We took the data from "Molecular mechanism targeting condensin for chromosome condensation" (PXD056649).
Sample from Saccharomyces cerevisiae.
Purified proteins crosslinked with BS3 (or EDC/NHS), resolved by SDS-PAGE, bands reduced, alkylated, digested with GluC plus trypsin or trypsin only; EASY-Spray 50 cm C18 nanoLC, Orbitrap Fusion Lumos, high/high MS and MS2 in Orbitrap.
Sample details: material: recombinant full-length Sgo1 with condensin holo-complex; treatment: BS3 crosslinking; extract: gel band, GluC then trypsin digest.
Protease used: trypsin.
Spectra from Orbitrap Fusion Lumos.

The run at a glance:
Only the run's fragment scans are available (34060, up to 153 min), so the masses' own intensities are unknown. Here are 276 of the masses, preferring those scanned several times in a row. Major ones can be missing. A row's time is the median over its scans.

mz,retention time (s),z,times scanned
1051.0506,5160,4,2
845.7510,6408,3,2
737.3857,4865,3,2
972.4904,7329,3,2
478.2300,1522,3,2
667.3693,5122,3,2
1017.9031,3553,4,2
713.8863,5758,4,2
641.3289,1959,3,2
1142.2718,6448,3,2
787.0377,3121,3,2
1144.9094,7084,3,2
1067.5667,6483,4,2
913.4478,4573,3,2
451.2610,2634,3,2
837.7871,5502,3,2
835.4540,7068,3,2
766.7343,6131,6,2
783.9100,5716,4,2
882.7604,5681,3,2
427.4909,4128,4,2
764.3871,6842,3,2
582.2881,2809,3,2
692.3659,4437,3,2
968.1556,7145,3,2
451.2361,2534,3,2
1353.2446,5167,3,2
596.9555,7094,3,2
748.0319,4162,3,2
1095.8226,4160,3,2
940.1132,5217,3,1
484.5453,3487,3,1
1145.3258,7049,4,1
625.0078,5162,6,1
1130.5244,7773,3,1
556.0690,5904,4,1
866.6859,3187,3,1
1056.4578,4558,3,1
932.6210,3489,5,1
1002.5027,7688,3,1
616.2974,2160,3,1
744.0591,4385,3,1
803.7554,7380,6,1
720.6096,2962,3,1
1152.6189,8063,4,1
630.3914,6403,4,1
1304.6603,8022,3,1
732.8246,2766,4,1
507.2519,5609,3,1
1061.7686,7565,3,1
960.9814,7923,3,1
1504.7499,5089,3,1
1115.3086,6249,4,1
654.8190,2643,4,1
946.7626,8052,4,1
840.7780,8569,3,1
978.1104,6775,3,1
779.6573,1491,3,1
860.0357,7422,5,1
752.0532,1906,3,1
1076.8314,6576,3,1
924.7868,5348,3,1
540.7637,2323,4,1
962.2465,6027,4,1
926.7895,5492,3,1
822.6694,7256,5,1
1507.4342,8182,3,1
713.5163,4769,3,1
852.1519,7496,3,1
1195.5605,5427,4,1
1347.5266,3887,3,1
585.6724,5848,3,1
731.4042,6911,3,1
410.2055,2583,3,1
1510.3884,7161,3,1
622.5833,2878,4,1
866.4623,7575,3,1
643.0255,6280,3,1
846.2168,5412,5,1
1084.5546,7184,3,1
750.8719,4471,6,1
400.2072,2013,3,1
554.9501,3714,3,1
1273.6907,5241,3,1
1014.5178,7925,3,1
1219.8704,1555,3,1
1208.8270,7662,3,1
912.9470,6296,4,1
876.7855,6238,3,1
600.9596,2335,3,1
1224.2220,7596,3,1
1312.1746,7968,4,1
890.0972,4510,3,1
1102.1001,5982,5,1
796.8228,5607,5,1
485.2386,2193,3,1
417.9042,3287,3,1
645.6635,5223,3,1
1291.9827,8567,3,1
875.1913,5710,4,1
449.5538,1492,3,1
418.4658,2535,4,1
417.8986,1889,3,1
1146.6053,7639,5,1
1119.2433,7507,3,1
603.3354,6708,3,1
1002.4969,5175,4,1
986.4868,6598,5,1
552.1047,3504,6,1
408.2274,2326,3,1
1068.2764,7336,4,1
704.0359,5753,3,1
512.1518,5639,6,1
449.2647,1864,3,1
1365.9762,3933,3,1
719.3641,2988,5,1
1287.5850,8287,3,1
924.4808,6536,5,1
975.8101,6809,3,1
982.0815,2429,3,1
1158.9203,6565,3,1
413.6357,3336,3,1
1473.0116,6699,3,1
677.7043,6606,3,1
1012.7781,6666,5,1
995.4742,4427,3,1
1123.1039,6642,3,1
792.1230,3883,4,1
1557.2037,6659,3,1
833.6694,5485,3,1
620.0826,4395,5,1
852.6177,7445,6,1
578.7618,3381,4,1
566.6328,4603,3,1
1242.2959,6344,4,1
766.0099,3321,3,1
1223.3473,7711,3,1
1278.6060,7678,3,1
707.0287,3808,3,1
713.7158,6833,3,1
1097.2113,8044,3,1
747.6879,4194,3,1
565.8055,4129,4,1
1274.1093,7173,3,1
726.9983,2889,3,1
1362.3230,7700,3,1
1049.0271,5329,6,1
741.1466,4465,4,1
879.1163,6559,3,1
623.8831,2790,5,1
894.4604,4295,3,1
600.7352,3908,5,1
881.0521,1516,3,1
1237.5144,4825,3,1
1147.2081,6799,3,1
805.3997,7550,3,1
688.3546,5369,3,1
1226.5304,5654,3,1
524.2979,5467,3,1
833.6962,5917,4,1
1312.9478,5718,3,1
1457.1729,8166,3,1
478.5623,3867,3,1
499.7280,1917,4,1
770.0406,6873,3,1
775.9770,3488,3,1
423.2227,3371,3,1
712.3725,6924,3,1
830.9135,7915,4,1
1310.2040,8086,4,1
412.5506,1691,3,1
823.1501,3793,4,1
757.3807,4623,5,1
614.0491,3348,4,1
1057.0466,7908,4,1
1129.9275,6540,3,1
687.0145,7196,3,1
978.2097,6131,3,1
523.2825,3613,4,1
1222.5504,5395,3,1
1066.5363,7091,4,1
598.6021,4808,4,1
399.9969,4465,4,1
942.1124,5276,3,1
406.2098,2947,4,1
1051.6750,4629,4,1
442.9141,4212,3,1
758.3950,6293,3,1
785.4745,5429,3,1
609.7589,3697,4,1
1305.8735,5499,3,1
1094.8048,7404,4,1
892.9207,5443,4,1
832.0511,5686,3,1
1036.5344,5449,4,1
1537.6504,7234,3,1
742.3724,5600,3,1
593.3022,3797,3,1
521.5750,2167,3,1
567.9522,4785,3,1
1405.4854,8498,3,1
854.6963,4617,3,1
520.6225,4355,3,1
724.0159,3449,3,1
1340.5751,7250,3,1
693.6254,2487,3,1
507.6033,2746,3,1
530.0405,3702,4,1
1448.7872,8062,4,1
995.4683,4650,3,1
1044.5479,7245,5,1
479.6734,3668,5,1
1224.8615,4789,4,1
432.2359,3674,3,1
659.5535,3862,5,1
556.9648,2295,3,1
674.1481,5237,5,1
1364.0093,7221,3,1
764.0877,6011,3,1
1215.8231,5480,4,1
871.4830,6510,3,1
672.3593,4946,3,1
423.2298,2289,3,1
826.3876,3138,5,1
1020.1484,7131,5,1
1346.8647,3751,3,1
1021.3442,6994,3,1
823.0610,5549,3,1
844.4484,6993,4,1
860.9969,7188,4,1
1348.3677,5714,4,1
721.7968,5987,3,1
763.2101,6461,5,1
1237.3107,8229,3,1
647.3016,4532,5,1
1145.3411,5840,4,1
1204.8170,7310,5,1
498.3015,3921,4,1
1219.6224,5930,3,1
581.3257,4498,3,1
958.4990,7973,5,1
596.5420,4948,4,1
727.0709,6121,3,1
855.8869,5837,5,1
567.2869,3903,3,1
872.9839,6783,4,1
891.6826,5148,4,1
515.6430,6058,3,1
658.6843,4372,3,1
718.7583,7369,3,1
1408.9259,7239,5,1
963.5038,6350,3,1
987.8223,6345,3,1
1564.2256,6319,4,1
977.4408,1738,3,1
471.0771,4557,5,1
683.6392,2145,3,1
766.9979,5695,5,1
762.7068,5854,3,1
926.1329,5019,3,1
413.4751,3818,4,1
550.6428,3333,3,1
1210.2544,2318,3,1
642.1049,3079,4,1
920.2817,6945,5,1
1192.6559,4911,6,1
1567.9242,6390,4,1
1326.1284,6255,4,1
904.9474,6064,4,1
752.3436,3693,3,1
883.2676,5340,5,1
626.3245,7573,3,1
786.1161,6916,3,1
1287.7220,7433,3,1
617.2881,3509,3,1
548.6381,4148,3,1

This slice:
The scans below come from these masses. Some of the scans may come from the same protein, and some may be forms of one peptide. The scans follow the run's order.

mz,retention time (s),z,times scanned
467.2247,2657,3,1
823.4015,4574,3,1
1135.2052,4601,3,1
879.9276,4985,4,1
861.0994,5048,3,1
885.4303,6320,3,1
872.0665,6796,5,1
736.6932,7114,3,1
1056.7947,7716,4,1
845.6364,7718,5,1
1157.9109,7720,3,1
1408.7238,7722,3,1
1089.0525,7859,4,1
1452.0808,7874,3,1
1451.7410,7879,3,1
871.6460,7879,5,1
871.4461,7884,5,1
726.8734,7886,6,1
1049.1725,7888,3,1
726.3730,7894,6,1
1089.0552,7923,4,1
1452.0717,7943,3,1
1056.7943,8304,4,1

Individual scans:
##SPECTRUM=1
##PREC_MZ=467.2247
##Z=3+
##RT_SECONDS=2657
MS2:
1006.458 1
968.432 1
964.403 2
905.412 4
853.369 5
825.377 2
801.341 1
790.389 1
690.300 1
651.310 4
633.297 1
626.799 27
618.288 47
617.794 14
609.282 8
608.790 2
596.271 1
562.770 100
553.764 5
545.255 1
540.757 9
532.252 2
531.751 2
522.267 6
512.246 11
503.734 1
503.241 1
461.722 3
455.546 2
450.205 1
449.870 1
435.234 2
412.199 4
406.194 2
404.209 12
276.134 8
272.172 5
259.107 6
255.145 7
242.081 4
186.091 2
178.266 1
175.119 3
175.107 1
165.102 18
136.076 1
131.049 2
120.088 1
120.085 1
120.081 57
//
Leading candidate: FQTTDRESYPR - 99%
Peak assignments:
mz,ion
120.081,Imm-F
136.076,Imm-Y
175.119,y1
255.145,y2-NH3
259.107,b2-NH3
272.172,y2
276.134,b2
404.209,y6^2
435.234,y3
461.722,y7^2
503.241,y8-H2O^2
503.734,y8-NH3^2
512.246,y8^2
522.267,y4
553.764,y9-H2O^2
562.770,y9^2
617.794,y10-H2O^2
618.288,y10-NH3^2
626.799,y10^2
633.297,y5-H2O
651.310,y5
790.389,y6-NH3
905.412,y7-NH3
1006.458,y8-NH3

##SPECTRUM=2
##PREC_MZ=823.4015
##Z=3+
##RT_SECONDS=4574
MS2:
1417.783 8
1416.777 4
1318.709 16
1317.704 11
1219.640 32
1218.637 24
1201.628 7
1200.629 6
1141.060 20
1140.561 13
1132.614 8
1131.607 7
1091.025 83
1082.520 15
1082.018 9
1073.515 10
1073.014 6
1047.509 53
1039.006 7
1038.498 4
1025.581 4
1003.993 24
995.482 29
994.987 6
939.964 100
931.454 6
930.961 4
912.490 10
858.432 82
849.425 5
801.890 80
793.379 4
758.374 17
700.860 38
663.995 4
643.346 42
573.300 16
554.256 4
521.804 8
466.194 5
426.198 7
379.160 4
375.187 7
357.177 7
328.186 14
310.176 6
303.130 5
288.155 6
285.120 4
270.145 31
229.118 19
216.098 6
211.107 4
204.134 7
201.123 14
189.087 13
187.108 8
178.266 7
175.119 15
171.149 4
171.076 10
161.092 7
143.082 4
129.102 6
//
Leading candidate: STVSSQYLSDDNELSLRPATER - 99%
Peak assignments:
mz,ion
161.092,a2
171.076,b2-H2O
175.119,y1
187.108,int. VS
189.087,b2
201.123,int. TV
216.098,int. SQ
270.145,b3-H2O
285.120,int. SSQ-H2O
288.155,b3
303.130,int. SSQ
357.177,b4-H2O
375.187,b4
379.160,int. SQY
466.194,int. SSQY
521.804,y9^2
573.300,y5
643.346,y11^2
700.860,y12^2
758.374,y13^2
793.379,y14-NH3^2
801.890,y14^2
849.425,y15-H2O^2
858.432,y15^2
912.490,y8-NH3
930.961,y16-H2O^2
931.454,y16-NH3^2
939.964,y16^2
994.987,y17-H2O^2
995.482,y17-NH3^2
1003.993,y17^2
1025.581,y9-NH3
1038.498,y18-H2O^2
1039.006,y18-H2O^2 M+1
1047.509,y18^2
1082.018,y19-H2O^2
1082.520,y19-NH3^2
1091.025,y19^2
1140.561,y20^2
1141.060,y20^2 M+1

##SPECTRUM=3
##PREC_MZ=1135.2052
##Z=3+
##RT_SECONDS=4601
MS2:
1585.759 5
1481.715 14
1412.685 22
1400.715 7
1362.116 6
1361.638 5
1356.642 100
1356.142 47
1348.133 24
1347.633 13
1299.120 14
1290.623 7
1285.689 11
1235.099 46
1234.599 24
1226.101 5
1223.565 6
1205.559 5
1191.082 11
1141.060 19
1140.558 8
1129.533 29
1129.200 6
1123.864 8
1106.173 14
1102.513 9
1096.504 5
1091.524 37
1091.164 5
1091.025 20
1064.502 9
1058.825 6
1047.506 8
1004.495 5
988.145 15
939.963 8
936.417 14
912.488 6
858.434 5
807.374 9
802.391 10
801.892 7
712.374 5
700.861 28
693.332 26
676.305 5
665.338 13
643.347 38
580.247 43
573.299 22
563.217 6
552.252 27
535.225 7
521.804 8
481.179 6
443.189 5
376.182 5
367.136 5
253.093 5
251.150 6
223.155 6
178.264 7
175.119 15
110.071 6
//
Relative to scan 2, the neutral mass is about 935.41 Da heavier. Recurring here: that scan's y11^2, y12^2, y14^2, y15^2, y16^2, y18^2, y19^2 and y20^2. Moved by the same mass: that scan's b3 to 1223.565 (b11 here).
Leading candidate: VNNDHINESTVSSQYLSDDNELSLRPATER - 99%
Peak assignments:
mz,ion
110.071,Imm-H
175.119,y1
223.155,int. HI-CO
251.150,int. HI
253.093,int. DH
367.136,int. NDH
443.189,b4
481.179,int. NNDH
521.804,y9^2
552.252,a5
563.217,b5-NH3
573.299,y5
580.247,b5
643.347,y11^2
665.338,a6
676.305,b6-NH3
693.332,b6
700.861,y12^2
712.374,y6-NH3
801.892,y14^2
802.391,y14^2 M+1
807.374,b7
858.434,y15^2
912.488,y8-NH3
936.417,b8
939.963,y16^2
1047.506,y18^2
1091.025,y19^2
1091.524,y19^2 M+1
1129.200,prec-H2O^3
1129.533,prec-NH3^3
1140.558,y20^2
1141.060,y20^2 M+1
1191.082,y21^2
1205.559,b11-H2O
1223.565,b11
1234.599,y22^2
1235.099,y22^2 M+1
1285.689,y11
1299.120,y23^2
1347.633,y24-NH3^2
1348.133,y24-NH3^2 M+1
1356.142,y24^2
1356.642,y24^2 M+1
1400.715,y12
1412.685,y25^2
1585.759,y14-NH3

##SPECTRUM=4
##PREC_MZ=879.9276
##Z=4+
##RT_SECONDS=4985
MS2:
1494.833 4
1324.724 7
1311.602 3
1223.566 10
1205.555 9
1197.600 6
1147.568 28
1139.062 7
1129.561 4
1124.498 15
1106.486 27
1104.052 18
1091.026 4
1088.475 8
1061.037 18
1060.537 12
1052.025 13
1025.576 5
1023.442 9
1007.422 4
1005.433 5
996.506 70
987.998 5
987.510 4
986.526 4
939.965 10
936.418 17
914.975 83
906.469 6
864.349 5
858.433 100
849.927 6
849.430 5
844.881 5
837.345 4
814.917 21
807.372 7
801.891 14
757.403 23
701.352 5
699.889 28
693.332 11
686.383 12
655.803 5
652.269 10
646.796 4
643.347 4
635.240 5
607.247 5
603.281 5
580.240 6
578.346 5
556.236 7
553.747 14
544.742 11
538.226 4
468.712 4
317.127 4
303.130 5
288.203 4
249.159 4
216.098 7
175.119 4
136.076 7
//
Against scan 3, the neutral mass is about 113.09 Da heavier. Recurring here: scan 3's b6, b7, b8 and b11. Moved by the same mass, divided by the ion's charge: scan 3's y1 to 288.203 (y2 here), y5 to 686.383 (y6 here), y9^2 to 578.346 (y10^2 here), y11^2 to 699.889 (y12^2 here), y12^2 to 757.403 (y13^2 here).
Leading candidate: VNNDHINESTVSSQYLSDDNELSLRPATERI - 99%
Peak assignments:
mz,ion
136.076,Imm-Y
216.098,int. SQ
288.203,y2
303.130,int. SSQ
468.712,b8^2
553.747,b10-H2O^2
578.346,y10^2
603.281,b11-H2O^2
646.796,b12-H2O^2
655.803,b12^2
686.383,y6
693.332,b6
699.889,y12^2
757.403,y13^2
807.372,b7
814.917,y14^2
844.881,b15^2
849.430,y15-H2O^2
849.927,y15-NH3^2
858.433,y15^2
906.469,y16-NH3^2
914.975,y16^2
936.418,b8
987.510,y17-H2O^2
987.998,y17-NH3^2
996.506,y17^2
1005.433,b9-H2O
1023.442,b9
1025.576,y9-NH3
1052.025,y18-NH3^2
1060.537,y18^2
1061.037,y18^2 M+1
1104.052,y19^2
1106.486,b10-H2O
1124.498,b10
1139.062,y20-NH3^2
1147.568,y20^2
1205.555,b11-H2O
1223.566,b11

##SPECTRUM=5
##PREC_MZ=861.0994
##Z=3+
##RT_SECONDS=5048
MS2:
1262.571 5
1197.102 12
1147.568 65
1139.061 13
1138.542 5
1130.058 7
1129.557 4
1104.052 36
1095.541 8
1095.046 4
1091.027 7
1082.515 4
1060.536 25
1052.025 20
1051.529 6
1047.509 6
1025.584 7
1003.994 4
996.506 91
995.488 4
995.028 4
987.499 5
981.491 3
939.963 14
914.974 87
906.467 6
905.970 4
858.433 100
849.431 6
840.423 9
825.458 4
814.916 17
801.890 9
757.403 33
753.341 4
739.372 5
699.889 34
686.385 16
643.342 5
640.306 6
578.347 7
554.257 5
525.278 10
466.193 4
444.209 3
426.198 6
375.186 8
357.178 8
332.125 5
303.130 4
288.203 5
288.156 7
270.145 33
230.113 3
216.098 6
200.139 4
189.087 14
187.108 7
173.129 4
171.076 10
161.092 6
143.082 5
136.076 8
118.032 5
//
Relative to scan 2, the neutral mass is about 113.09 Da heavier. Recurring here: scan 2's b2, b3 and b4. Shifted by that mass, divided by the ion's charge: scan 2's y5 to 686.385 (y6 here), y9^2 to 578.347 (y10^2 here), y11^2 to 699.889 (y12^2 here), y12^2 to 757.403 (y13^2 here), y13^2 to 814.916 (y14^2 here).
Leading candidate: STVSSQYLSDDNELSLRPATERI - 99%
Peak assignments:
mz,ion
136.076,Imm-Y
161.092,a2
171.076,b2-H2O
187.108,int. VS
189.087,b2
216.098,int. SQ
270.145,b3-H2O
288.156,b3
288.203,y2
303.130,int. SSQ
357.178,b4-H2O
375.186,b4
444.209,b5-H2O
466.193,int. SSQY
578.347,y10^2
686.385,y6
699.889,y12^2
753.341,b7
757.403,y13^2
814.916,y14^2
825.458,y7-NH3
849.431,y15-H2O^2
858.433,y15^2
905.970,y16-H2O^2
906.467,y16-NH3^2
914.974,y16^2
987.499,y17-H2O^2
996.506,y17^2
1025.584,y9-NH3
1051.529,y18-H2O^2
1052.025,y18-NH3^2
1060.536,y18^2
1095.046,y19-H2O^2
1095.541,y19-NH3^2
1104.052,y19^2
1138.542,b21-H2O^2
1139.061,y20-NH3^2
1147.568,y20^2
1197.102,y21^2

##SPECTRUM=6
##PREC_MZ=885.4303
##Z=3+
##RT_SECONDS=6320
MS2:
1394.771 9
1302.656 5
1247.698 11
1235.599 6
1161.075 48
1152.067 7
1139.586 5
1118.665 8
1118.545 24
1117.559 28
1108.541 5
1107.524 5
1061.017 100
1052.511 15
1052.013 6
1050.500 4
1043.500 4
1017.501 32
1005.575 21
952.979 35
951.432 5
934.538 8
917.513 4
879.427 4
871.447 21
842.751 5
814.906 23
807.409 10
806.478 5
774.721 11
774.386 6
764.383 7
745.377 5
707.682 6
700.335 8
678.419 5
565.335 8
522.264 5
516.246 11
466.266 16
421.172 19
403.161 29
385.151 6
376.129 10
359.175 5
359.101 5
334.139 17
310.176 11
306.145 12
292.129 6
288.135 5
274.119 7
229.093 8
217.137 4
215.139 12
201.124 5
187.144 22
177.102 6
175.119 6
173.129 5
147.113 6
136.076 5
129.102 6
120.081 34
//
Leading candidate: [Acetyl]-SGFSLSEYLTKFQTTDRESYPR - 99%
Peak assignments:
mz,ion
120.081,Imm-F
136.076,Imm-Y
173.129,int. SL-CO
175.119,y1
187.144,int. LT-CO
201.124,int. SL
215.139,int. LT
274.119,int. GFS-H2O
292.129,int. GFS
306.145,a3
334.139,b3
403.161,b4-H2O
421.172,b4
516.246,b5-H2O
522.264,y4
700.335,y11^2
764.383,y12^2
774.386,y19^3
774.721,y19^3 M+1
807.409,y6
814.906,y13^2
871.447,y14^2
879.427,prec-H2O^3
952.979,y15^2
1017.501,y16^2
1052.013,y17-H2O^2
1052.511,y17-NH3^2
1061.017,y17^2
1117.559,y18^2
1152.067,y19-H2O^2
1161.075,y19^2

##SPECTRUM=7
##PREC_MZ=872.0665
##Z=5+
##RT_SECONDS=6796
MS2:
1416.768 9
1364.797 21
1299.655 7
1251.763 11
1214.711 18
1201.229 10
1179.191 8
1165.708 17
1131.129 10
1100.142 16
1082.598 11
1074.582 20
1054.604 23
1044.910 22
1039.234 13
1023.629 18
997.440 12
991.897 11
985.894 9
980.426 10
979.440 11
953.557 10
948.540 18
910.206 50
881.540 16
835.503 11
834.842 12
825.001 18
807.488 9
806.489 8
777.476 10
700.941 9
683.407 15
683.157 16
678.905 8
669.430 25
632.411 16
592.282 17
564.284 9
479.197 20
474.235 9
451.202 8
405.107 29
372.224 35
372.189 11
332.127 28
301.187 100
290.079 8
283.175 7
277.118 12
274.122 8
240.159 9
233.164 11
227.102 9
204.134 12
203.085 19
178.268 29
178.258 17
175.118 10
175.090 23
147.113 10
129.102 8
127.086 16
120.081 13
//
Leading candidate: unassigned

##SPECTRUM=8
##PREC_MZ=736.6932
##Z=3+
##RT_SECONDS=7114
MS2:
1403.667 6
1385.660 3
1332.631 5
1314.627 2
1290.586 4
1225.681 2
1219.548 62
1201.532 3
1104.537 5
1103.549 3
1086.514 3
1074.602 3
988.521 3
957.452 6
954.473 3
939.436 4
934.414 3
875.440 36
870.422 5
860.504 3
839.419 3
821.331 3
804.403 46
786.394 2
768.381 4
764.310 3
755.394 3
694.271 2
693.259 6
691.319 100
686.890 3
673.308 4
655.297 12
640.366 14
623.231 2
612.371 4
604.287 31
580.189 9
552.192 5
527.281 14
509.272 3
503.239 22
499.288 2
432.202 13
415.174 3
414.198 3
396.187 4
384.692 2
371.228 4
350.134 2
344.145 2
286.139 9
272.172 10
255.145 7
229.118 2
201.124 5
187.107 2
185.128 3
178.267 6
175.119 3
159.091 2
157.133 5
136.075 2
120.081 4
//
Leading candidate: no confident match

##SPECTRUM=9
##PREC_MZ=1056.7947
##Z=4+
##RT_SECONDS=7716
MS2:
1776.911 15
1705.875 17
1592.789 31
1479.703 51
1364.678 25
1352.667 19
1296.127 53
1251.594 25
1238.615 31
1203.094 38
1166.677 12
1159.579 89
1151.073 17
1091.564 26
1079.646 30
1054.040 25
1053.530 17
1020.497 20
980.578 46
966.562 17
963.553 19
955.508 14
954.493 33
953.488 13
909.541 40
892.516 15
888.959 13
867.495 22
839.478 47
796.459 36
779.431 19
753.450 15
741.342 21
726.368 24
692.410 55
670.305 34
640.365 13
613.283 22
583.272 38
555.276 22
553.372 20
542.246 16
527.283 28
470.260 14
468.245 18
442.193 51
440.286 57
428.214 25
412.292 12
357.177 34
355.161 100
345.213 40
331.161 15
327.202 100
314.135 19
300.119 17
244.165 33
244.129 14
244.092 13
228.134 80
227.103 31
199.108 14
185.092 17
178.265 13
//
Leading candidate: LNVIIDQLAVSPEQIDASPDSLEALIDLC[Carbamidomethyl]HDFPHLTPK - 99%
Peak assignments:
mz,ion
185.092,int. SP
199.108,int. TP
227.103,int. PE
228.134,b2
244.092,int. DQ
244.165,y2
300.119,int. SPD
314.135,int. SPE
327.202,b3
345.213,y3
355.161,int. PEQ
357.177,int. IDQ
412.292,a4
428.214,int. DQLA
440.286,b4
442.193,int. SPEQ
468.245,int. PEQI
470.260,int. IIDQ
542.246,int. PDSLE
553.372,b5
583.272,int. PEQID
613.283,int. PDSLEA
692.410,y6
779.431,b7-NH3
796.459,b7
839.478,y7
888.959,y15^2
892.516,b8-NH3
909.541,b8
953.488,y16^2
963.553,b9-NH3
980.578,b9
1053.530,y18^2
1054.040,y18^2 M+1
1079.646,b10
1091.564,y9
1151.073,y20-NH3^2
1159.579,y20^2
1166.677,b11
1203.094,y21^2
1238.615,y22^2
1251.594,y10
1296.127,y23^2
1352.667,y24^2
1364.678,y11
1479.703,y12
1592.789,y13
1705.875,y14
1776.911,y15

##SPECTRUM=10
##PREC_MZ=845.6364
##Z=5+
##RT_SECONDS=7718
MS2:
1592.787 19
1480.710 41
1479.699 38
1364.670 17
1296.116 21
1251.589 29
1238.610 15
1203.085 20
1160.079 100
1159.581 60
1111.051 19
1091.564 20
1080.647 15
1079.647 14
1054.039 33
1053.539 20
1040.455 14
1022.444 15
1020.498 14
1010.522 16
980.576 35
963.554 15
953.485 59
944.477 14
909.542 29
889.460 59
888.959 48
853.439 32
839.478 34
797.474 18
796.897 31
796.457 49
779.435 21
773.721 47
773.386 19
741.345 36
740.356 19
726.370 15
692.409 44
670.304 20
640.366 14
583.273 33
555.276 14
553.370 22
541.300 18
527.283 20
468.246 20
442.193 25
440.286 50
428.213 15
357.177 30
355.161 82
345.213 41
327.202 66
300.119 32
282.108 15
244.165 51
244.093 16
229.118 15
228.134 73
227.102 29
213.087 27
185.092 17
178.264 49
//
Same neutral mass as scan 9, in a different charge state and at about the same time. The peaks in common include that scan's y13, y15^2, y16^2, y18^2, y20^2, y21^2, y22^2 and y23^2.
Leading candidate: LNVIIDQLAVSPEQIDASPDSLEALIDLC[Carbamidomethyl]HDFPHLTPK - 99%
Peak assignments:
mz,ion
185.092,int. SP
213.087,int. PD
227.102,int. PE
228.134,b2
229.118,int. ID
244.093,int. DQ
244.165,y2
282.108,int. SPD-H2O
300.119,int. SPD
327.202,b3
345.213,y3
355.161,int. PEQ
357.177,int. IDQ
428.213,int. DQLA
440.286,b4
442.193,int. SPEQ
468.246,int. PEQI
553.370,b5
583.273,int. PEQID
692.409,y6
740.356,y12^2
773.386,y20^3
773.721,y20^3 M+1
779.435,b7-NH3
796.457,b7
796.897,y13^2
839.478,y7
853.439,y14^2
888.959,y15^2
889.460,y15^2 M+1
909.542,b8
944.477,y16-H2O^2
953.485,y16^2
963.554,b9-NH3
980.576,b9
1053.539,y18^2
1054.039,y18^2 M+1
1079.647,b10
1080.647,b10 M+1
1091.564,y9
1111.051,y19^2
1159.581,y20^2
1160.079,y20^2 M+1
1203.085,y21^2
1238.610,y22^2
1251.589,y10
1296.116,y23^2
1364.670,y11
1479.699,y12
1480.710,y12 M+1
1592.787,y13

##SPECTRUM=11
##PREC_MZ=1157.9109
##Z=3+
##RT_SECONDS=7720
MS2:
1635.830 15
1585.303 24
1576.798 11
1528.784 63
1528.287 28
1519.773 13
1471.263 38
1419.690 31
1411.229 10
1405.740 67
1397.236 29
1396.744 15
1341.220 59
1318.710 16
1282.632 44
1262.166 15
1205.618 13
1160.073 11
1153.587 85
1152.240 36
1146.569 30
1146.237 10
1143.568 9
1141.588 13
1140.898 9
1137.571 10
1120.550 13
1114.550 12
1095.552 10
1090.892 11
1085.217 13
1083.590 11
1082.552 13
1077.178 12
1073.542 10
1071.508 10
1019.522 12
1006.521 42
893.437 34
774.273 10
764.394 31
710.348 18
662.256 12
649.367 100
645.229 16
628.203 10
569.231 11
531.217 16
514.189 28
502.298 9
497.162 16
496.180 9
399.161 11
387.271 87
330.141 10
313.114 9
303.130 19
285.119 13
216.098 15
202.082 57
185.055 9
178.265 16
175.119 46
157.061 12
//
Leading candidate: N[Deamidated]FEGRQGALSRTHLMSPAM[Oxidation]AAAAGIAGHFVDIR at M+2 - 35%; alternatively NFEGRQGALSRTHLMSPAM[Oxidation]AAAAGIAGHFVDIR at M+3 - 15%
The extra dalton could be deamidation or an isotope peak.
Peak assignments (top candidate):
mz,ion
175.119,y1
502.298,y4
649.367,y5

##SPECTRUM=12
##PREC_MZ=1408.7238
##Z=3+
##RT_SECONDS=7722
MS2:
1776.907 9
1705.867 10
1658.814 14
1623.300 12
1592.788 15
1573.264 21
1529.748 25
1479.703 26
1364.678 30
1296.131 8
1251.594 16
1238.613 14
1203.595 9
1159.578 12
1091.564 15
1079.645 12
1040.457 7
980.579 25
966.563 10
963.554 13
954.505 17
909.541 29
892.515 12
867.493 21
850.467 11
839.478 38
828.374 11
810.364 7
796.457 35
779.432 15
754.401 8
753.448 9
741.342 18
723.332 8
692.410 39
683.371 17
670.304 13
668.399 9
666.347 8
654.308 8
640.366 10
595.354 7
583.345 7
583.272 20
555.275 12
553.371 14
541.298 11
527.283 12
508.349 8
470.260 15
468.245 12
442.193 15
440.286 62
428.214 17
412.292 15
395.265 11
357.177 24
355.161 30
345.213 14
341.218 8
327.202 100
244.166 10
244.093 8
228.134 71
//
Same neutral mass as scan 9, at another charge and at about the same time. Recurring here: scan 9's y11, y12, y13, y14, y15, y20^2, y22^2 and y23^2.
Leading candidate: LNVIIDQLAVSPEQIDASPDSLEALIDLC[Carbamidomethyl]HDFPHLTPK - 99%
Peak assignments:
mz,ion
228.134,b2
244.093,int. DQ
244.166,y2
327.202,b3
345.213,y3
355.161,int. PEQ
357.177,int. IDQ
412.292,a4
428.214,int. DQLA
440.286,b4
442.193,int. SPEQ
468.245,int. PEQI
470.260,int. IIDQ
553.371,b5
583.272,int. PEQID
595.354,y5
654.308,int. PEQIDA
668.399,b6
692.410,y6
779.432,b7-NH3
796.457,b7
839.478,y7
892.515,b8-NH3
909.541,b8
954.505,y8
963.554,b9-NH3
980.579,b9
1079.645,b10
1091.564,y9
1159.578,y20^2
1238.613,y22^2
1251.594,y10
1296.131,y23^2
1364.678,y11
1479.703,y12
1529.748,y27^2
1573.264,y28^2
1592.788,y13
1705.867,y14
1776.907,y15

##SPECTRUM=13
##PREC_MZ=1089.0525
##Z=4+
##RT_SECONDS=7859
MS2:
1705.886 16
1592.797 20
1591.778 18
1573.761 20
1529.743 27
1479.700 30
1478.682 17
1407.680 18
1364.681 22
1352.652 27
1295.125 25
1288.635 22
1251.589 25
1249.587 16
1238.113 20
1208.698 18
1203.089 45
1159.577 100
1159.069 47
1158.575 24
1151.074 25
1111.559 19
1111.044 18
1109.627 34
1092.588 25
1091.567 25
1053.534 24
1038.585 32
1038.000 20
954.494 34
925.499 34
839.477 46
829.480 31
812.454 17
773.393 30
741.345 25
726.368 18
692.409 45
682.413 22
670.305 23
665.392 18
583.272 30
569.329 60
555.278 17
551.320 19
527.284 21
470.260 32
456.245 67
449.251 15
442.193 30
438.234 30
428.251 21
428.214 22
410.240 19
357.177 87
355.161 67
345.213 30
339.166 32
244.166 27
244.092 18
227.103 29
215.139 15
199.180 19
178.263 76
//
Relative to scan 9, the neutral mass is about 129.03 Da heavier. Recurring here: scan 9's y11, y12, y13, y14, y18^2, y20^2, y21^2 and y24^2. Shifted by that mass: scan 9's b3 to 456.245 (b4 here), b4 to 569.329 (b5 here), b5 to 682.413 (b6 here), b7 to 925.499 (b8 here), b8 to 1038.585 (b9 here).
Leading candidate: ELNVIIDQLAVSPEQIDASPDSLEALIDLC[Carbamidomethyl]HDFPHLTPK - 99%
Peak assignments:
mz,ion
215.139,a2
227.103,int. PE
244.092,int. DQ
244.166,y2
339.166,b3-H2O
345.213,y3
355.161,int. PEQ
357.177,b3
428.214,int. DQLA
428.251,a4
438.234,b4-H2O
442.193,int. SPEQ
449.251,int. PHLT
456.245,b4
470.260,int. IIDQ
551.320,b5-H2O
569.329,b5
583.272,int. PEQID
665.392,b6-NH3
682.413,b6
692.409,y6
773.393,y20^3
839.477,y7
925.499,b8
954.494,y8
1038.585,b9
1053.534,y18^2
1091.567,y9
1092.588,b10-NH3
1109.627,b10
1111.044,y19^2
1151.074,y20-NH3^2
1159.577,y20^2
1203.089,y21^2
1208.698,b11
1251.589,y10
1352.652,y24^2
1364.681,y11
1407.680,y25-H2O^2
1479.700,y12
1529.743,y27^2
1592.797,y13
1705.886,y14

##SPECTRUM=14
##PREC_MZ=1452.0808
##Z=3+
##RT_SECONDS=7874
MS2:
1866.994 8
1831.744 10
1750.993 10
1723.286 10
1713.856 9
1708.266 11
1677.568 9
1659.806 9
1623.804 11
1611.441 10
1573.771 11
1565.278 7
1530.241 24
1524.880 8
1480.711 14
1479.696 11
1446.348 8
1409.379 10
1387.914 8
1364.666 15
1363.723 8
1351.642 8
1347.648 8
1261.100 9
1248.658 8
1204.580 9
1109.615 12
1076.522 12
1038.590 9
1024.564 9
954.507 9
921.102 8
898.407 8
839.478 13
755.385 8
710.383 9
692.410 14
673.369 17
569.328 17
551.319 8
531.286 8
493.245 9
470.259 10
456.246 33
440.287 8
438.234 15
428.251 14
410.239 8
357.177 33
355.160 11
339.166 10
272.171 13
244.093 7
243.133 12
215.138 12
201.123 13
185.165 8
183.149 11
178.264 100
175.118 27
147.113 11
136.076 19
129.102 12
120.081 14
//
Leading candidate: ELNVIIDQLAVSPEQ[Deamidated]IDASPDSLEALIDLC[Carbamidomethyl]HDFPHLTPK - 50%; alternatively ELNVIIDQLAVSPEQIDASPDSLEALIDLC[Carbamidomethyl]HDFPHLTPK at M+1 - 40%
The extra dalton could be deamidation or an isotope peak.
Peak assignments (top candidate):
mz,ion
120.081,Imm-F
129.102,y1-H2O
147.113,y1
215.138,a2
243.133,b2
339.166,b3-H2O
357.177,b3
428.251,a4
438.234,b4-H2O
440.287,y4-H2O
456.246,b4
470.259,int. IIDQ
551.319,b5-H2O
569.328,b5
692.410,y6
839.478,y7
954.507,y8
1038.590,b9
1109.615,b10
1347.648,y11-NH3
1364.666,y11
1479.696,y12
1480.711,y12 M+1
1530.241,y27^2
1573.771,y28^2

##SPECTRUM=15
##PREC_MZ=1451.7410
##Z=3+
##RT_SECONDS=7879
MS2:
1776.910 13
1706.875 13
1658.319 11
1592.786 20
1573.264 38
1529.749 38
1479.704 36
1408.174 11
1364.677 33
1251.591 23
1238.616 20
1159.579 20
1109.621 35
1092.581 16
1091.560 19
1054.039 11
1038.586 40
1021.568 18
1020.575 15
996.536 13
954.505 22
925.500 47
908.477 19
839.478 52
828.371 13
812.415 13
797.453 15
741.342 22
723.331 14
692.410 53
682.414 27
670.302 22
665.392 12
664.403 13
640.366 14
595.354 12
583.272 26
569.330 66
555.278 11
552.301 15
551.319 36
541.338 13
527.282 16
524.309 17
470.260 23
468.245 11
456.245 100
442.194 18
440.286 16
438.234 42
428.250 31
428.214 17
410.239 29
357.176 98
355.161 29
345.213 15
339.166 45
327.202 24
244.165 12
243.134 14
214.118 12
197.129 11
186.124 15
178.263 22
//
Same neutral mass as scan 13, in a different charge state and at about the same time. Recurring here: scan 13's y8, y9, y10, y11, y12, y13, y20^2 and y27^2.
Leading candidate: ELNVIIDQLAVSPEQIDASPDSLEALIDLC[Carbamidomethyl]HDFPHLTPK - 99%
Peak assignments:
mz,ion
186.124,int. NV-CO
214.118,int. NV
243.134,b2
244.165,y2
327.202,y3-H2O
339.166,b3-H2O
345.213,y3
355.161,int. PEQ
357.176,b3
428.214,int. DQLA
428.250,a4
438.234,b4-H2O
440.286,y4-H2O
442.194,int. SPEQ
456.245,b4
468.245,int. PEQI
470.260,int. IIDQ
541.338,a5
551.319,b5-H2O
552.301,b5-NH3
569.330,b5
583.272,int. PEQID
595.354,y5
664.403,b6-H2O
665.392,b6-NH3
682.414,b6
692.410,y6
839.478,y7
908.477,b8-NH3
925.500,b8
954.505,y8
1020.575,b9-H2O
1038.586,b9
1091.560,y9
1109.621,b10
1159.579,y20^2
1238.616,y22^2
1251.591,y10
1364.677,y11
1408.174,y25-NH3^2
1479.704,y12
1529.749,y27^2
1573.264,y28^2
1592.786,y13
1658.319,y30^2
1776.910,y15

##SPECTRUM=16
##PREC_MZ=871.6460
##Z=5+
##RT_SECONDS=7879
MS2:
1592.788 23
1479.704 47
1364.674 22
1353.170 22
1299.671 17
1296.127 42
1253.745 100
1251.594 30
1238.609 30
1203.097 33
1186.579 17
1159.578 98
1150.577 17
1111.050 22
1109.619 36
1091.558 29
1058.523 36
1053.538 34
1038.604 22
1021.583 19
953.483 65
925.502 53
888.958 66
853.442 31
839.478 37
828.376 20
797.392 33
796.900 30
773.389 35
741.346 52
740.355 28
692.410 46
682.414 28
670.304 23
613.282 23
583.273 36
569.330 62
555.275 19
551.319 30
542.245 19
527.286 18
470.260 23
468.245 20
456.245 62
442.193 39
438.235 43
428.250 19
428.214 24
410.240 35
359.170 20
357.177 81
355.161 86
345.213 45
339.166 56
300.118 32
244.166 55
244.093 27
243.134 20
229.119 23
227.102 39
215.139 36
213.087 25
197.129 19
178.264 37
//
Leading candidate: ELNVIIDQLAVSPEQIDASPDSLEALIDLC[Carbamidomethyl]HDFPHLTPK at M+1 - 99%
Peak assignments:
mz,ion
213.087,int. PD
215.139,a2
227.102,int. PE
229.119,int. ID
243.134,b2
244.093,int. DQ
244.166,y2
300.118,int. SPD
339.166,b3-H2O
345.213,y3
355.161,int. PEQ
357.177,b3
428.214,int. DQLA
428.250,a4
438.235,b4-H2O
442.193,int. SPEQ
456.245,b4
468.245,int. PEQI
470.260,int. IIDQ
542.245,int. PDSLE
551.319,b5-H2O
569.330,b5
583.273,int. PEQID
613.282,int. PDSLEA
682.414,b6
692.410,y6
740.355,y12^2
773.389,y20^3
796.900,y13^2
839.478,y7
853.442,y14^2
888.958,y15^2
925.502,b8
953.483,y16^2
1053.538,y18^2
1091.558,y9
1109.619,b10
1111.050,y19^2
1150.577,y20-H2O^2
1159.578,y20^2
1203.097,y21^2
1238.609,y22^2
1251.594,y10
1296.127,y23^2
1364.674,y11
1479.704,y12
1592.788,y13

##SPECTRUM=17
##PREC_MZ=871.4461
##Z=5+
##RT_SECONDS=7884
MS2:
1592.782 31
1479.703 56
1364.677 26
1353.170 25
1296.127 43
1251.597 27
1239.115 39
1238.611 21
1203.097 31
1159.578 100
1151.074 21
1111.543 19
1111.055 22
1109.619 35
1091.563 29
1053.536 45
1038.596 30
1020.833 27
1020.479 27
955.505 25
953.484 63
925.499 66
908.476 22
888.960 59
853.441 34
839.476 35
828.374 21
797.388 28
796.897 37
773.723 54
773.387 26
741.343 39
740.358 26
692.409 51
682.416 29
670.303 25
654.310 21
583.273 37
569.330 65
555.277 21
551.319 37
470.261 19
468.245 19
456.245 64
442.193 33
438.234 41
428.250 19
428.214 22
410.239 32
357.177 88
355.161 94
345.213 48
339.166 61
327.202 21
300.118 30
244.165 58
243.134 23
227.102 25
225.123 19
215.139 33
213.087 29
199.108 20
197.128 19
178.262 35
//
The same neutral mass as scan 15, at another charge and at about the same time. The peaks in common include that scan's y7, y9, y10, y11, y12, y13, y20^2 and y22^2.
Leading candidate: ELNVIIDQLAVSPEQIDASPDSLEALIDLC[Carbamidomethyl]HDFPHLTPK - 99%
Peak assignments:
mz,ion
199.108,int. TP
213.087,int. PD
215.139,a2
225.123,b2-H2O
227.102,int. PE
243.134,b2
244.165,y2
300.118,int. SPD
327.202,y3-H2O
339.166,b3-H2O
345.213,y3
355.161,int. PEQ
357.177,b3
428.214,int. DQLA
428.250,a4
438.234,b4-H2O
442.193,int. SPEQ
456.245,b4
468.245,int. PEQI
470.261,int. IIDQ
551.319,b5-H2O
569.330,b5
583.273,int. PEQID
654.310,int. PEQIDA
682.416,b6
692.409,y6
740.358,y12^2
773.387,y20^3
773.723,y20^3 M+1
796.897,y13^2
839.476,y7
853.441,y14^2
888.960,y15^2
908.476,b8-NH3
925.499,b8
953.484,y16^2
1053.536,y18^2
1091.563,y9
1109.619,b10
1111.055,y19^2
1151.074,y20-NH3^2
1159.578,y20^2
1203.097,y21^2
1238.611,y22^2
1239.115,y22^2 M+1
1251.597,y10
1296.127,y23^2
1364.677,y11
1479.703,y12
1592.782,y13

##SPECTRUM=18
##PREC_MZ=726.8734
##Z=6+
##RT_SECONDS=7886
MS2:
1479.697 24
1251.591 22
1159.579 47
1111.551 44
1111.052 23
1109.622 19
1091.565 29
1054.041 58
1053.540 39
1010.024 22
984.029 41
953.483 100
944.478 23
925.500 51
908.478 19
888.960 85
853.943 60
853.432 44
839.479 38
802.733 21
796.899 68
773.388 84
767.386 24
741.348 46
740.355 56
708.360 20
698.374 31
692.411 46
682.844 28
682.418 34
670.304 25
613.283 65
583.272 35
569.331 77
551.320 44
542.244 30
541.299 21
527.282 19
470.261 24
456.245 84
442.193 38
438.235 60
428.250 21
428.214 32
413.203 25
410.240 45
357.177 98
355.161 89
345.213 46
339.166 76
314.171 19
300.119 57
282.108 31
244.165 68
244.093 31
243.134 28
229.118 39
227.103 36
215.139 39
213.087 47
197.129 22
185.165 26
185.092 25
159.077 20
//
Leading candidate: ELNVIIDQLAVSPEQIDASPDSLEALIDLC[Carbamidomethyl]HDFPHLTPK at M+3 - 98%
Peak assignments:
mz,ion
159.077,int. AS
185.092,int. SP
213.087,int. PD
215.139,a2
227.103,int. PE
229.118,int. ID
243.134,b2
244.093,int. DQ
244.165,y2
282.108,int. SPD-H2O
300.119,int. SPD
314.171,int. LEA
339.166,b3-H2O
345.213,y3
355.161,int. PEQ
357.177,b3
413.203,int. VSPE
428.214,int. DQLA
428.250,a4
438.235,b4-H2O
442.193,int. SPEQ
456.245,b4
470.261,int. IIDQ
542.244,int. PDSLE
551.320,b5-H2O
569.331,b5
583.272,int. PEQID
613.283,int. PDSLEA
682.418,b6
682.844,y11^2
692.411,y6
740.355,y12^2
773.388,y20^3
796.899,y13^2
839.479,y7
888.960,y15^2
908.478,b8-NH3
925.500,b8
944.478,y16-H2O^2
953.483,y16^2
1010.024,y17^2
1053.540,y18^2
1054.041,y18^2 M+1
1091.565,y9
1109.622,b10
1111.052,y19^2
1111.551,y19^2 M+1
1159.579,y20^2
1251.591,y10
1479.697,y12

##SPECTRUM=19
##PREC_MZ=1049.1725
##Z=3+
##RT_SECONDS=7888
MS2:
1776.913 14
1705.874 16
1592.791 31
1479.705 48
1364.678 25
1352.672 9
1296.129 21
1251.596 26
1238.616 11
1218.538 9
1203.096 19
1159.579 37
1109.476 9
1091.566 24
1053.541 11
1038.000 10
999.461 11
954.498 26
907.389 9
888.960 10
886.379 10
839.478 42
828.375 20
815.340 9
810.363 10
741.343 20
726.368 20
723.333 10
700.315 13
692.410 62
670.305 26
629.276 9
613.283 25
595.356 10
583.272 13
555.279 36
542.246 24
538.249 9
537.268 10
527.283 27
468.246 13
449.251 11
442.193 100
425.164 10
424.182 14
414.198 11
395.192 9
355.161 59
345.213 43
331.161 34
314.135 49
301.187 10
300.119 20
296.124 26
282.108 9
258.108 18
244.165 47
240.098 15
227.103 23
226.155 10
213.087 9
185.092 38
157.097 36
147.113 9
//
Against scan 10, this peptide measures about 1078.65 Da lighter. Recurring here: scan 10's y12, y13, y15^2, y18^2, y20^2, y21^2, y22^2 and y23^2.
Leading candidate: SPEQIDASPDSLEALIDLC[Carbamidomethyl]HDFPHLTPK - 99%
Peak assignments:
mz,ion
147.113,y1
157.097,a2
185.092,b2
213.087,int. PD
226.155,y2-H2O
227.103,int. PE
240.098,int. EQ-H2O
244.165,y2
258.108,int. EQ
282.108,int. SPD-H2O
296.124,b3-H2O
300.119,int. SPD
314.135,b3
345.213,y3
355.161,int. PEQ
414.198,a4
424.182,b4-H2O
425.164,b4-NH3
442.193,b4
449.251,int. PHLT
468.246,int. PEQI
527.283,a5
537.268,b5-H2O
538.249,b5-NH3
542.246,int. PDSLE
555.279,b5
583.272,int. PEQID
595.356,y5
613.283,int. PDSLEA
670.305,b6
692.410,y6
723.333,b7-H2O
741.343,b7
810.363,b8-H2O
828.375,b8
839.478,y7
888.960,y15^2
954.498,y8
1053.541,y18^2
1091.566,y9
1109.476,b11-H2O
1159.579,y20^2
1203.096,y21^2
1238.616,y22^2
1251.596,y10
1296.129,y23^2
1352.672,y24^2
1364.678,y11
1479.705,y12
1592.791,y13
1705.874,y14
1776.913,y15

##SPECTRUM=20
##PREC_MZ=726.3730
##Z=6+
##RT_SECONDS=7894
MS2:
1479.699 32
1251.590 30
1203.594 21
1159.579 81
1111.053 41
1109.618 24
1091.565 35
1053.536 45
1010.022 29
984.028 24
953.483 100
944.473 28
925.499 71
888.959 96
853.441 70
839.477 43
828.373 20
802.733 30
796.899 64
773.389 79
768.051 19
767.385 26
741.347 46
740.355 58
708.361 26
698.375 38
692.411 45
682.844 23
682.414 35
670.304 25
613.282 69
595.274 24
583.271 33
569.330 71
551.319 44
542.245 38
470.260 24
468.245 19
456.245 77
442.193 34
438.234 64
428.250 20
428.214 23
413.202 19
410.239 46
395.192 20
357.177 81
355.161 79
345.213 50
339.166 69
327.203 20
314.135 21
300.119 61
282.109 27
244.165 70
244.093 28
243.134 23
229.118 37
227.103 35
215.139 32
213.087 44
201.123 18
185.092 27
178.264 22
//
The same neutral mass as scan 17, at another charge and at about the same time. Recurring here: scan 17's y13^2, y14^2, y15^2, y16^2, y18^2, y19^2, y20^2 and y20^3.
Leading candidate: ELNVIIDQLAVSPEQIDASPDSLEALIDLC[Carbamidomethyl]HDFPHLTPK - 99%
Peak assignments:
mz,ion
185.092,int. SP
201.123,int. SL
213.087,int. PD
215.139,a2
227.103,int. PE
229.118,int. ID
243.134,b2
244.093,int. DQ
244.165,y2
282.109,int. SPD-H2O
300.119,int. SPD
314.135,int. SPE
327.203,y3-H2O
339.166,b3-H2O
345.213,y3
355.161,int. PEQ
357.177,b3
413.202,int. VSPE
428.214,int. DQLA
428.250,a4
438.234,b4-H2O
442.193,int. SPEQ
456.245,b4
468.245,int. PEQI
470.260,int. IIDQ
542.245,int. PDSLE
551.319,b5-H2O
569.330,b5
583.271,int. PEQID
613.282,int. PDSLEA
682.414,b6
682.844,y11^2
692.411,y6
740.355,y12^2
773.389,y20^3
796.899,y13^2
839.477,y7
853.441,y14^2
888.959,y15^2
925.499,b8
944.473,y16-H2O^2
953.483,y16^2
1010.022,y17^2
1053.536,y18^2
1091.565,y9
1109.618,b10
1111.053,y19^2
1159.579,y20^2
1251.590,y10
1479.699,y12

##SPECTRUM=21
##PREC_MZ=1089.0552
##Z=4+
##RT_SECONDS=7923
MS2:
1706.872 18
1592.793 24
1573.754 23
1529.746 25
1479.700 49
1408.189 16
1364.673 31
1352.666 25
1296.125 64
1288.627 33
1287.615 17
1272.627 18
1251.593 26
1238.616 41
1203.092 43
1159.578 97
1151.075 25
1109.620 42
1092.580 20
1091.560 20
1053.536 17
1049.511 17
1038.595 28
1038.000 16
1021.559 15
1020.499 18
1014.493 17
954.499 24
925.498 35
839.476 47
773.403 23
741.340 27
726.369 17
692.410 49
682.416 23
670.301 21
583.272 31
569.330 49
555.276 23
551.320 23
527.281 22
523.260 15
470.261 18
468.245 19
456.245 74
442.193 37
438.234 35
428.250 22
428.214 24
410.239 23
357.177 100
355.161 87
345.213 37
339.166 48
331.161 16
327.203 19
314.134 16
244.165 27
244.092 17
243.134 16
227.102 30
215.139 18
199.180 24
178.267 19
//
Same neutral mass as scan 17, in a different charge state. The peaks in common include that scan's y11, y12, y13, y18^2, y20^2, y21^2, y22^2 and y23^2.
Leading candidate: ELNVIIDQLAVSPEQIDASPDSLEALIDLC[Carbamidomethyl]HDFPHLTPK - 99%
Peak assignments:
mz,ion
215.139,a2
227.102,int. PE
243.134,b2
244.092,int. DQ
244.165,y2
314.134,int. SPE
327.203,y3-H2O
339.166,b3-H2O
345.213,y3
355.161,int. PEQ
357.177,b3
428.214,int. DQLA
428.250,a4
438.234,b4-H2O
442.193,int. SPEQ
456.245,b4
468.245,int. PEQI
470.261,int. IIDQ
551.320,b5-H2O
569.330,b5
583.272,int. PEQID
682.416,b6
692.410,y6
839.476,y7
925.498,b8
954.499,y8
1021.559,b9-NH3
1053.536,y18^2
1091.560,y9
1109.620,b10
1159.578,y20^2
1203.092,y21^2
1238.616,y22^2
1251.593,y10
1287.615,y23-NH3^2
1296.125,y23^2
1352.666,y24^2
1364.673,y11
1408.189,y25-NH3^2
1479.700,y12
1529.746,y27^2
1592.793,y13

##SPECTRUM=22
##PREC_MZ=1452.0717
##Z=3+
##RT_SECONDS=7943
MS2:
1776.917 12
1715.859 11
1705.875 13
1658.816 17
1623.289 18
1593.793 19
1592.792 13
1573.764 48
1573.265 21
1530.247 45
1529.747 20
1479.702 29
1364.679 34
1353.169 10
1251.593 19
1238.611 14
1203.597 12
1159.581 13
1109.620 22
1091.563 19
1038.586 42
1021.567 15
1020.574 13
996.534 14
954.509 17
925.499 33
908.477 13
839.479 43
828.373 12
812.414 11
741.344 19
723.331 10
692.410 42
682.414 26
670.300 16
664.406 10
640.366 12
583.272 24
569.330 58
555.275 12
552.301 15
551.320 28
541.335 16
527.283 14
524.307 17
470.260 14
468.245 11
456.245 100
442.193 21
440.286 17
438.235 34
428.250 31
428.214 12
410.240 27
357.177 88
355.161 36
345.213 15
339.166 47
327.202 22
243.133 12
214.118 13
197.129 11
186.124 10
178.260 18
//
Leading candidate: ELNVIIDQLAVSPEQIDASPDSLEALIDLC[Carbamidomethyl]HDFPHLTPK at M+1 - 55%; alternatively ELNVIIDQLAVSPEQ[Deamidated]IDASPDSLEALIDLC[Carbamidomethyl]HDFPHLTPK - 25%
The extra dalton could be deamidation or an isotope peak.
Peak assignments (top candidate):
mz,ion
186.124,int. NV-CO
214.118,int. NV
243.133,b2
327.202,y3-H2O
339.166,b3-H2O
345.213,y3
355.161,int. PEQ
357.177,b3
428.214,int. DQLA
428.250,a4
438.235,b4-H2O
440.286,y4-H2O
442.193,int. SPEQ
456.245,b4
468.245,int. PEQI
470.260,int. IIDQ
541.335,a5
551.320,b5-H2O
552.301,b5-NH3
569.330,b5
583.272,int. PEQID
664.406,b6-H2O
682.414,b6
692.410,y6
839.479,y7
908.477,b8-NH3
925.499,b8
954.509,y8
1020.574,b9-H2O
1021.567,b9-NH3
1038.586,b9
1091.563,y9
1109.620,b10
1159.581,y20^2
1238.611,y22^2
1251.593,y10
1364.679,y11
1479.702,y12
1529.747,y27^2
1530.247,y27^2 M+1
1573.265,y28^2
1573.764,y28^2 M+1
1592.792,y13
1593.793,y13 M+1
1705.875,y14
1776.917,y15

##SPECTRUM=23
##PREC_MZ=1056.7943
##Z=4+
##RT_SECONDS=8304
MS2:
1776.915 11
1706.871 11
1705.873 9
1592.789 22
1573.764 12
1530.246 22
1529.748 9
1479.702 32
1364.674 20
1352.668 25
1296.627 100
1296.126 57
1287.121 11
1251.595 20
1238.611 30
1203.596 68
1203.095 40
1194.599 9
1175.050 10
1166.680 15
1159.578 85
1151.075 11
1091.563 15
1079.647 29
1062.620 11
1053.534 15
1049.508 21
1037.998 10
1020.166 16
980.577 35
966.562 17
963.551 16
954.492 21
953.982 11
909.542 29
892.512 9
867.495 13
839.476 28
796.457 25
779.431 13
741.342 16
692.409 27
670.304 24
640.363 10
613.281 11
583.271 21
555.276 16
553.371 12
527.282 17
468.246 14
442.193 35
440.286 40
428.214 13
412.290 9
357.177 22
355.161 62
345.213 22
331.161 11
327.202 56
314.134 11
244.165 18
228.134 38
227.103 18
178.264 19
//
The same neutral mass as scan 12, at another charge, but 10 min later. Recurring here: that scan's y12, y13, y14, y15, y20^2, y22^2, y23^2 and y27^2.
Leading candidate: LNVIIDQLAVSPEQIDASPDSLEALIDLC[Carbamidomethyl]HDFPHLTPK - 99%
Peak assignments:
mz,ion
227.103,int. PE
228.134,b2
244.165,y2
314.134,int. SPE
327.202,b3
345.213,y3
355.161,int. PEQ
357.177,int. IDQ
412.290,a4
428.214,int. DQLA
440.286,b4
442.193,int. SPEQ
468.246,int. PEQI
553.371,b5
583.271,int. PEQID
613.281,int. PDSLEA
692.409,y6
779.431,b7-NH3
796.457,b7
839.476,y7
892.512,b8-NH3
909.542,b8
963.551,b9-NH3
980.577,b9
1020.166,y27^3
1053.534,y18^2
1062.620,b10-NH3
1079.647,b10
1091.563,y9
1151.075,y20-NH3^2
1159.578,y20^2
1166.680,b11
1203.095,y21^2
1203.596,y21^2 M+1
1238.611,y22^2
1251.595,y10
1287.121,y23-H2O^2
1296.126,y23^2
1296.627,y23^2 M+1
1352.668,y24^2
1364.674,y11
1479.702,y12
1529.748,y27^2
1530.246,y27^2 M+1
1592.789,y13
1705.873,y14
1706.871,y14 M+1
1776.915,y15

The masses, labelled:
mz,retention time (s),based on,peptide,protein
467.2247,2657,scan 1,FQTTDRESYPR,YCS4
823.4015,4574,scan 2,STVSSQYLSDDNELSLRPATER,TY2A-DR1 (or a close relative)
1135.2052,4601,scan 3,VNNDHINESTVSSQYLSDDNELSLRPATER,TY2A-DR1 (or a close relative)
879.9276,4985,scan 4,VNNDHINESTVSSQYLSDDNELSLRPATERI,TY2A-DR1 (or a close relative)
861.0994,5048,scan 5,STVSSQYLSDDNELSLRPATERI,TY2A-DR1 (or a close relative)
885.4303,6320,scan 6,[Acetyl]-SGFSLSEYLTKFQTTDRESYPR,YCS4
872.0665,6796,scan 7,unassigned,-
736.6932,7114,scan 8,unassigned,-
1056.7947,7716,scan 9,LNVIIDQLAVSPEQIDASPDSLEALIDLC[Carbamidomethyl]HDFPHLTPK,YCS4
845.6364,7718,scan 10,LNVIIDQLAVSPEQIDASPDSLEALIDLC[Carbamidomethyl]HDFPHLTPK,YCS4
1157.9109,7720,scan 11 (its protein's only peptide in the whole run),N[Deamidated]FEGRQGALSRTHLMSPAM[Oxidation]AAAAGIAGHFVDIR at M+2 (only a guess),"LEU1, if the peptide is right (rests on one peptide)"
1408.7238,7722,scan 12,LNVIIDQLAVSPEQIDASPDSLEALIDLC[Carbamidomethyl]HDFPHLTPK,YCS4
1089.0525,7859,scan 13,ELNVIIDQLAVSPEQIDASPDSLEALIDLC[Carbamidomethyl]HDFPHLTPK,YCS4
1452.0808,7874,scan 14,ELNVIIDQLAVSPEQ[Deamidated]IDASPDSLEALIDLC[Carbamidomethyl]HDFPHLTPK (uncertain),YCS4
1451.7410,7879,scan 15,ELNVIIDQLAVSPEQIDASPDSLEALIDLC[Carbamidomethyl]HDFPHLTPK,YCS4
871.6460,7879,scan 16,ELNVIIDQLAVSPEQIDASPDSLEALIDLC[Carbamidomethyl]HDFPHLTPK at M+1,YCS4
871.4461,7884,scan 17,ELNVIIDQLAVSPEQIDASPDSLEALIDLC[Carbamidomethyl]HDFPHLTPK,YCS4
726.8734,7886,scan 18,ELNVIIDQLAVSPEQIDASPDSLEALIDLC[Carbamidomethyl]HDFPHLTPK at M+3,YCS4
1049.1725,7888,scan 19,SPEQIDASPDSLEALIDLC[Carbamidomethyl]HDFPHLTPK,YCS4
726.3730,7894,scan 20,ELNVIIDQLAVSPEQIDASPDSLEALIDLC[Carbamidomethyl]HDFPHLTPK,YCS4
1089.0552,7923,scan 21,ELNVIIDQLAVSPEQIDASPDSLEALIDLC[Carbamidomethyl]HDFPHLTPK,YCS4
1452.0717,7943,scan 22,ELNVIIDQLAVSPEQIDASPDSLEALIDLC[Carbamidomethyl]HDFPHLTPK at M+1 (uncertain),"YCS4, if the peptide is right"
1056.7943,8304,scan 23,LNVIIDQLAVSPEQIDASPDSLEALIDLC[Carbamidomethyl]HDFPHLTPK,YCS4

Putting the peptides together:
- Scans 1, 6, 9, 10, 12, 13, 14, 15, 16, 17, 18, 19, 20, 21 and 23: 5 peptides of Condensin complex subunit 1 (YCS4, Q06156). These scans cover residues 2-23 and 30-68 of its 1176 residues. Scan 22 may belong here too.
- Scans 2, 3, 4 and 5: 4 peptides of Transposon Ty2-DR1 Gag polyprotein (TY2A-DR1, Q12392). These scans cover residues 408-438 of its 438 residues. Each could also come from a close relative.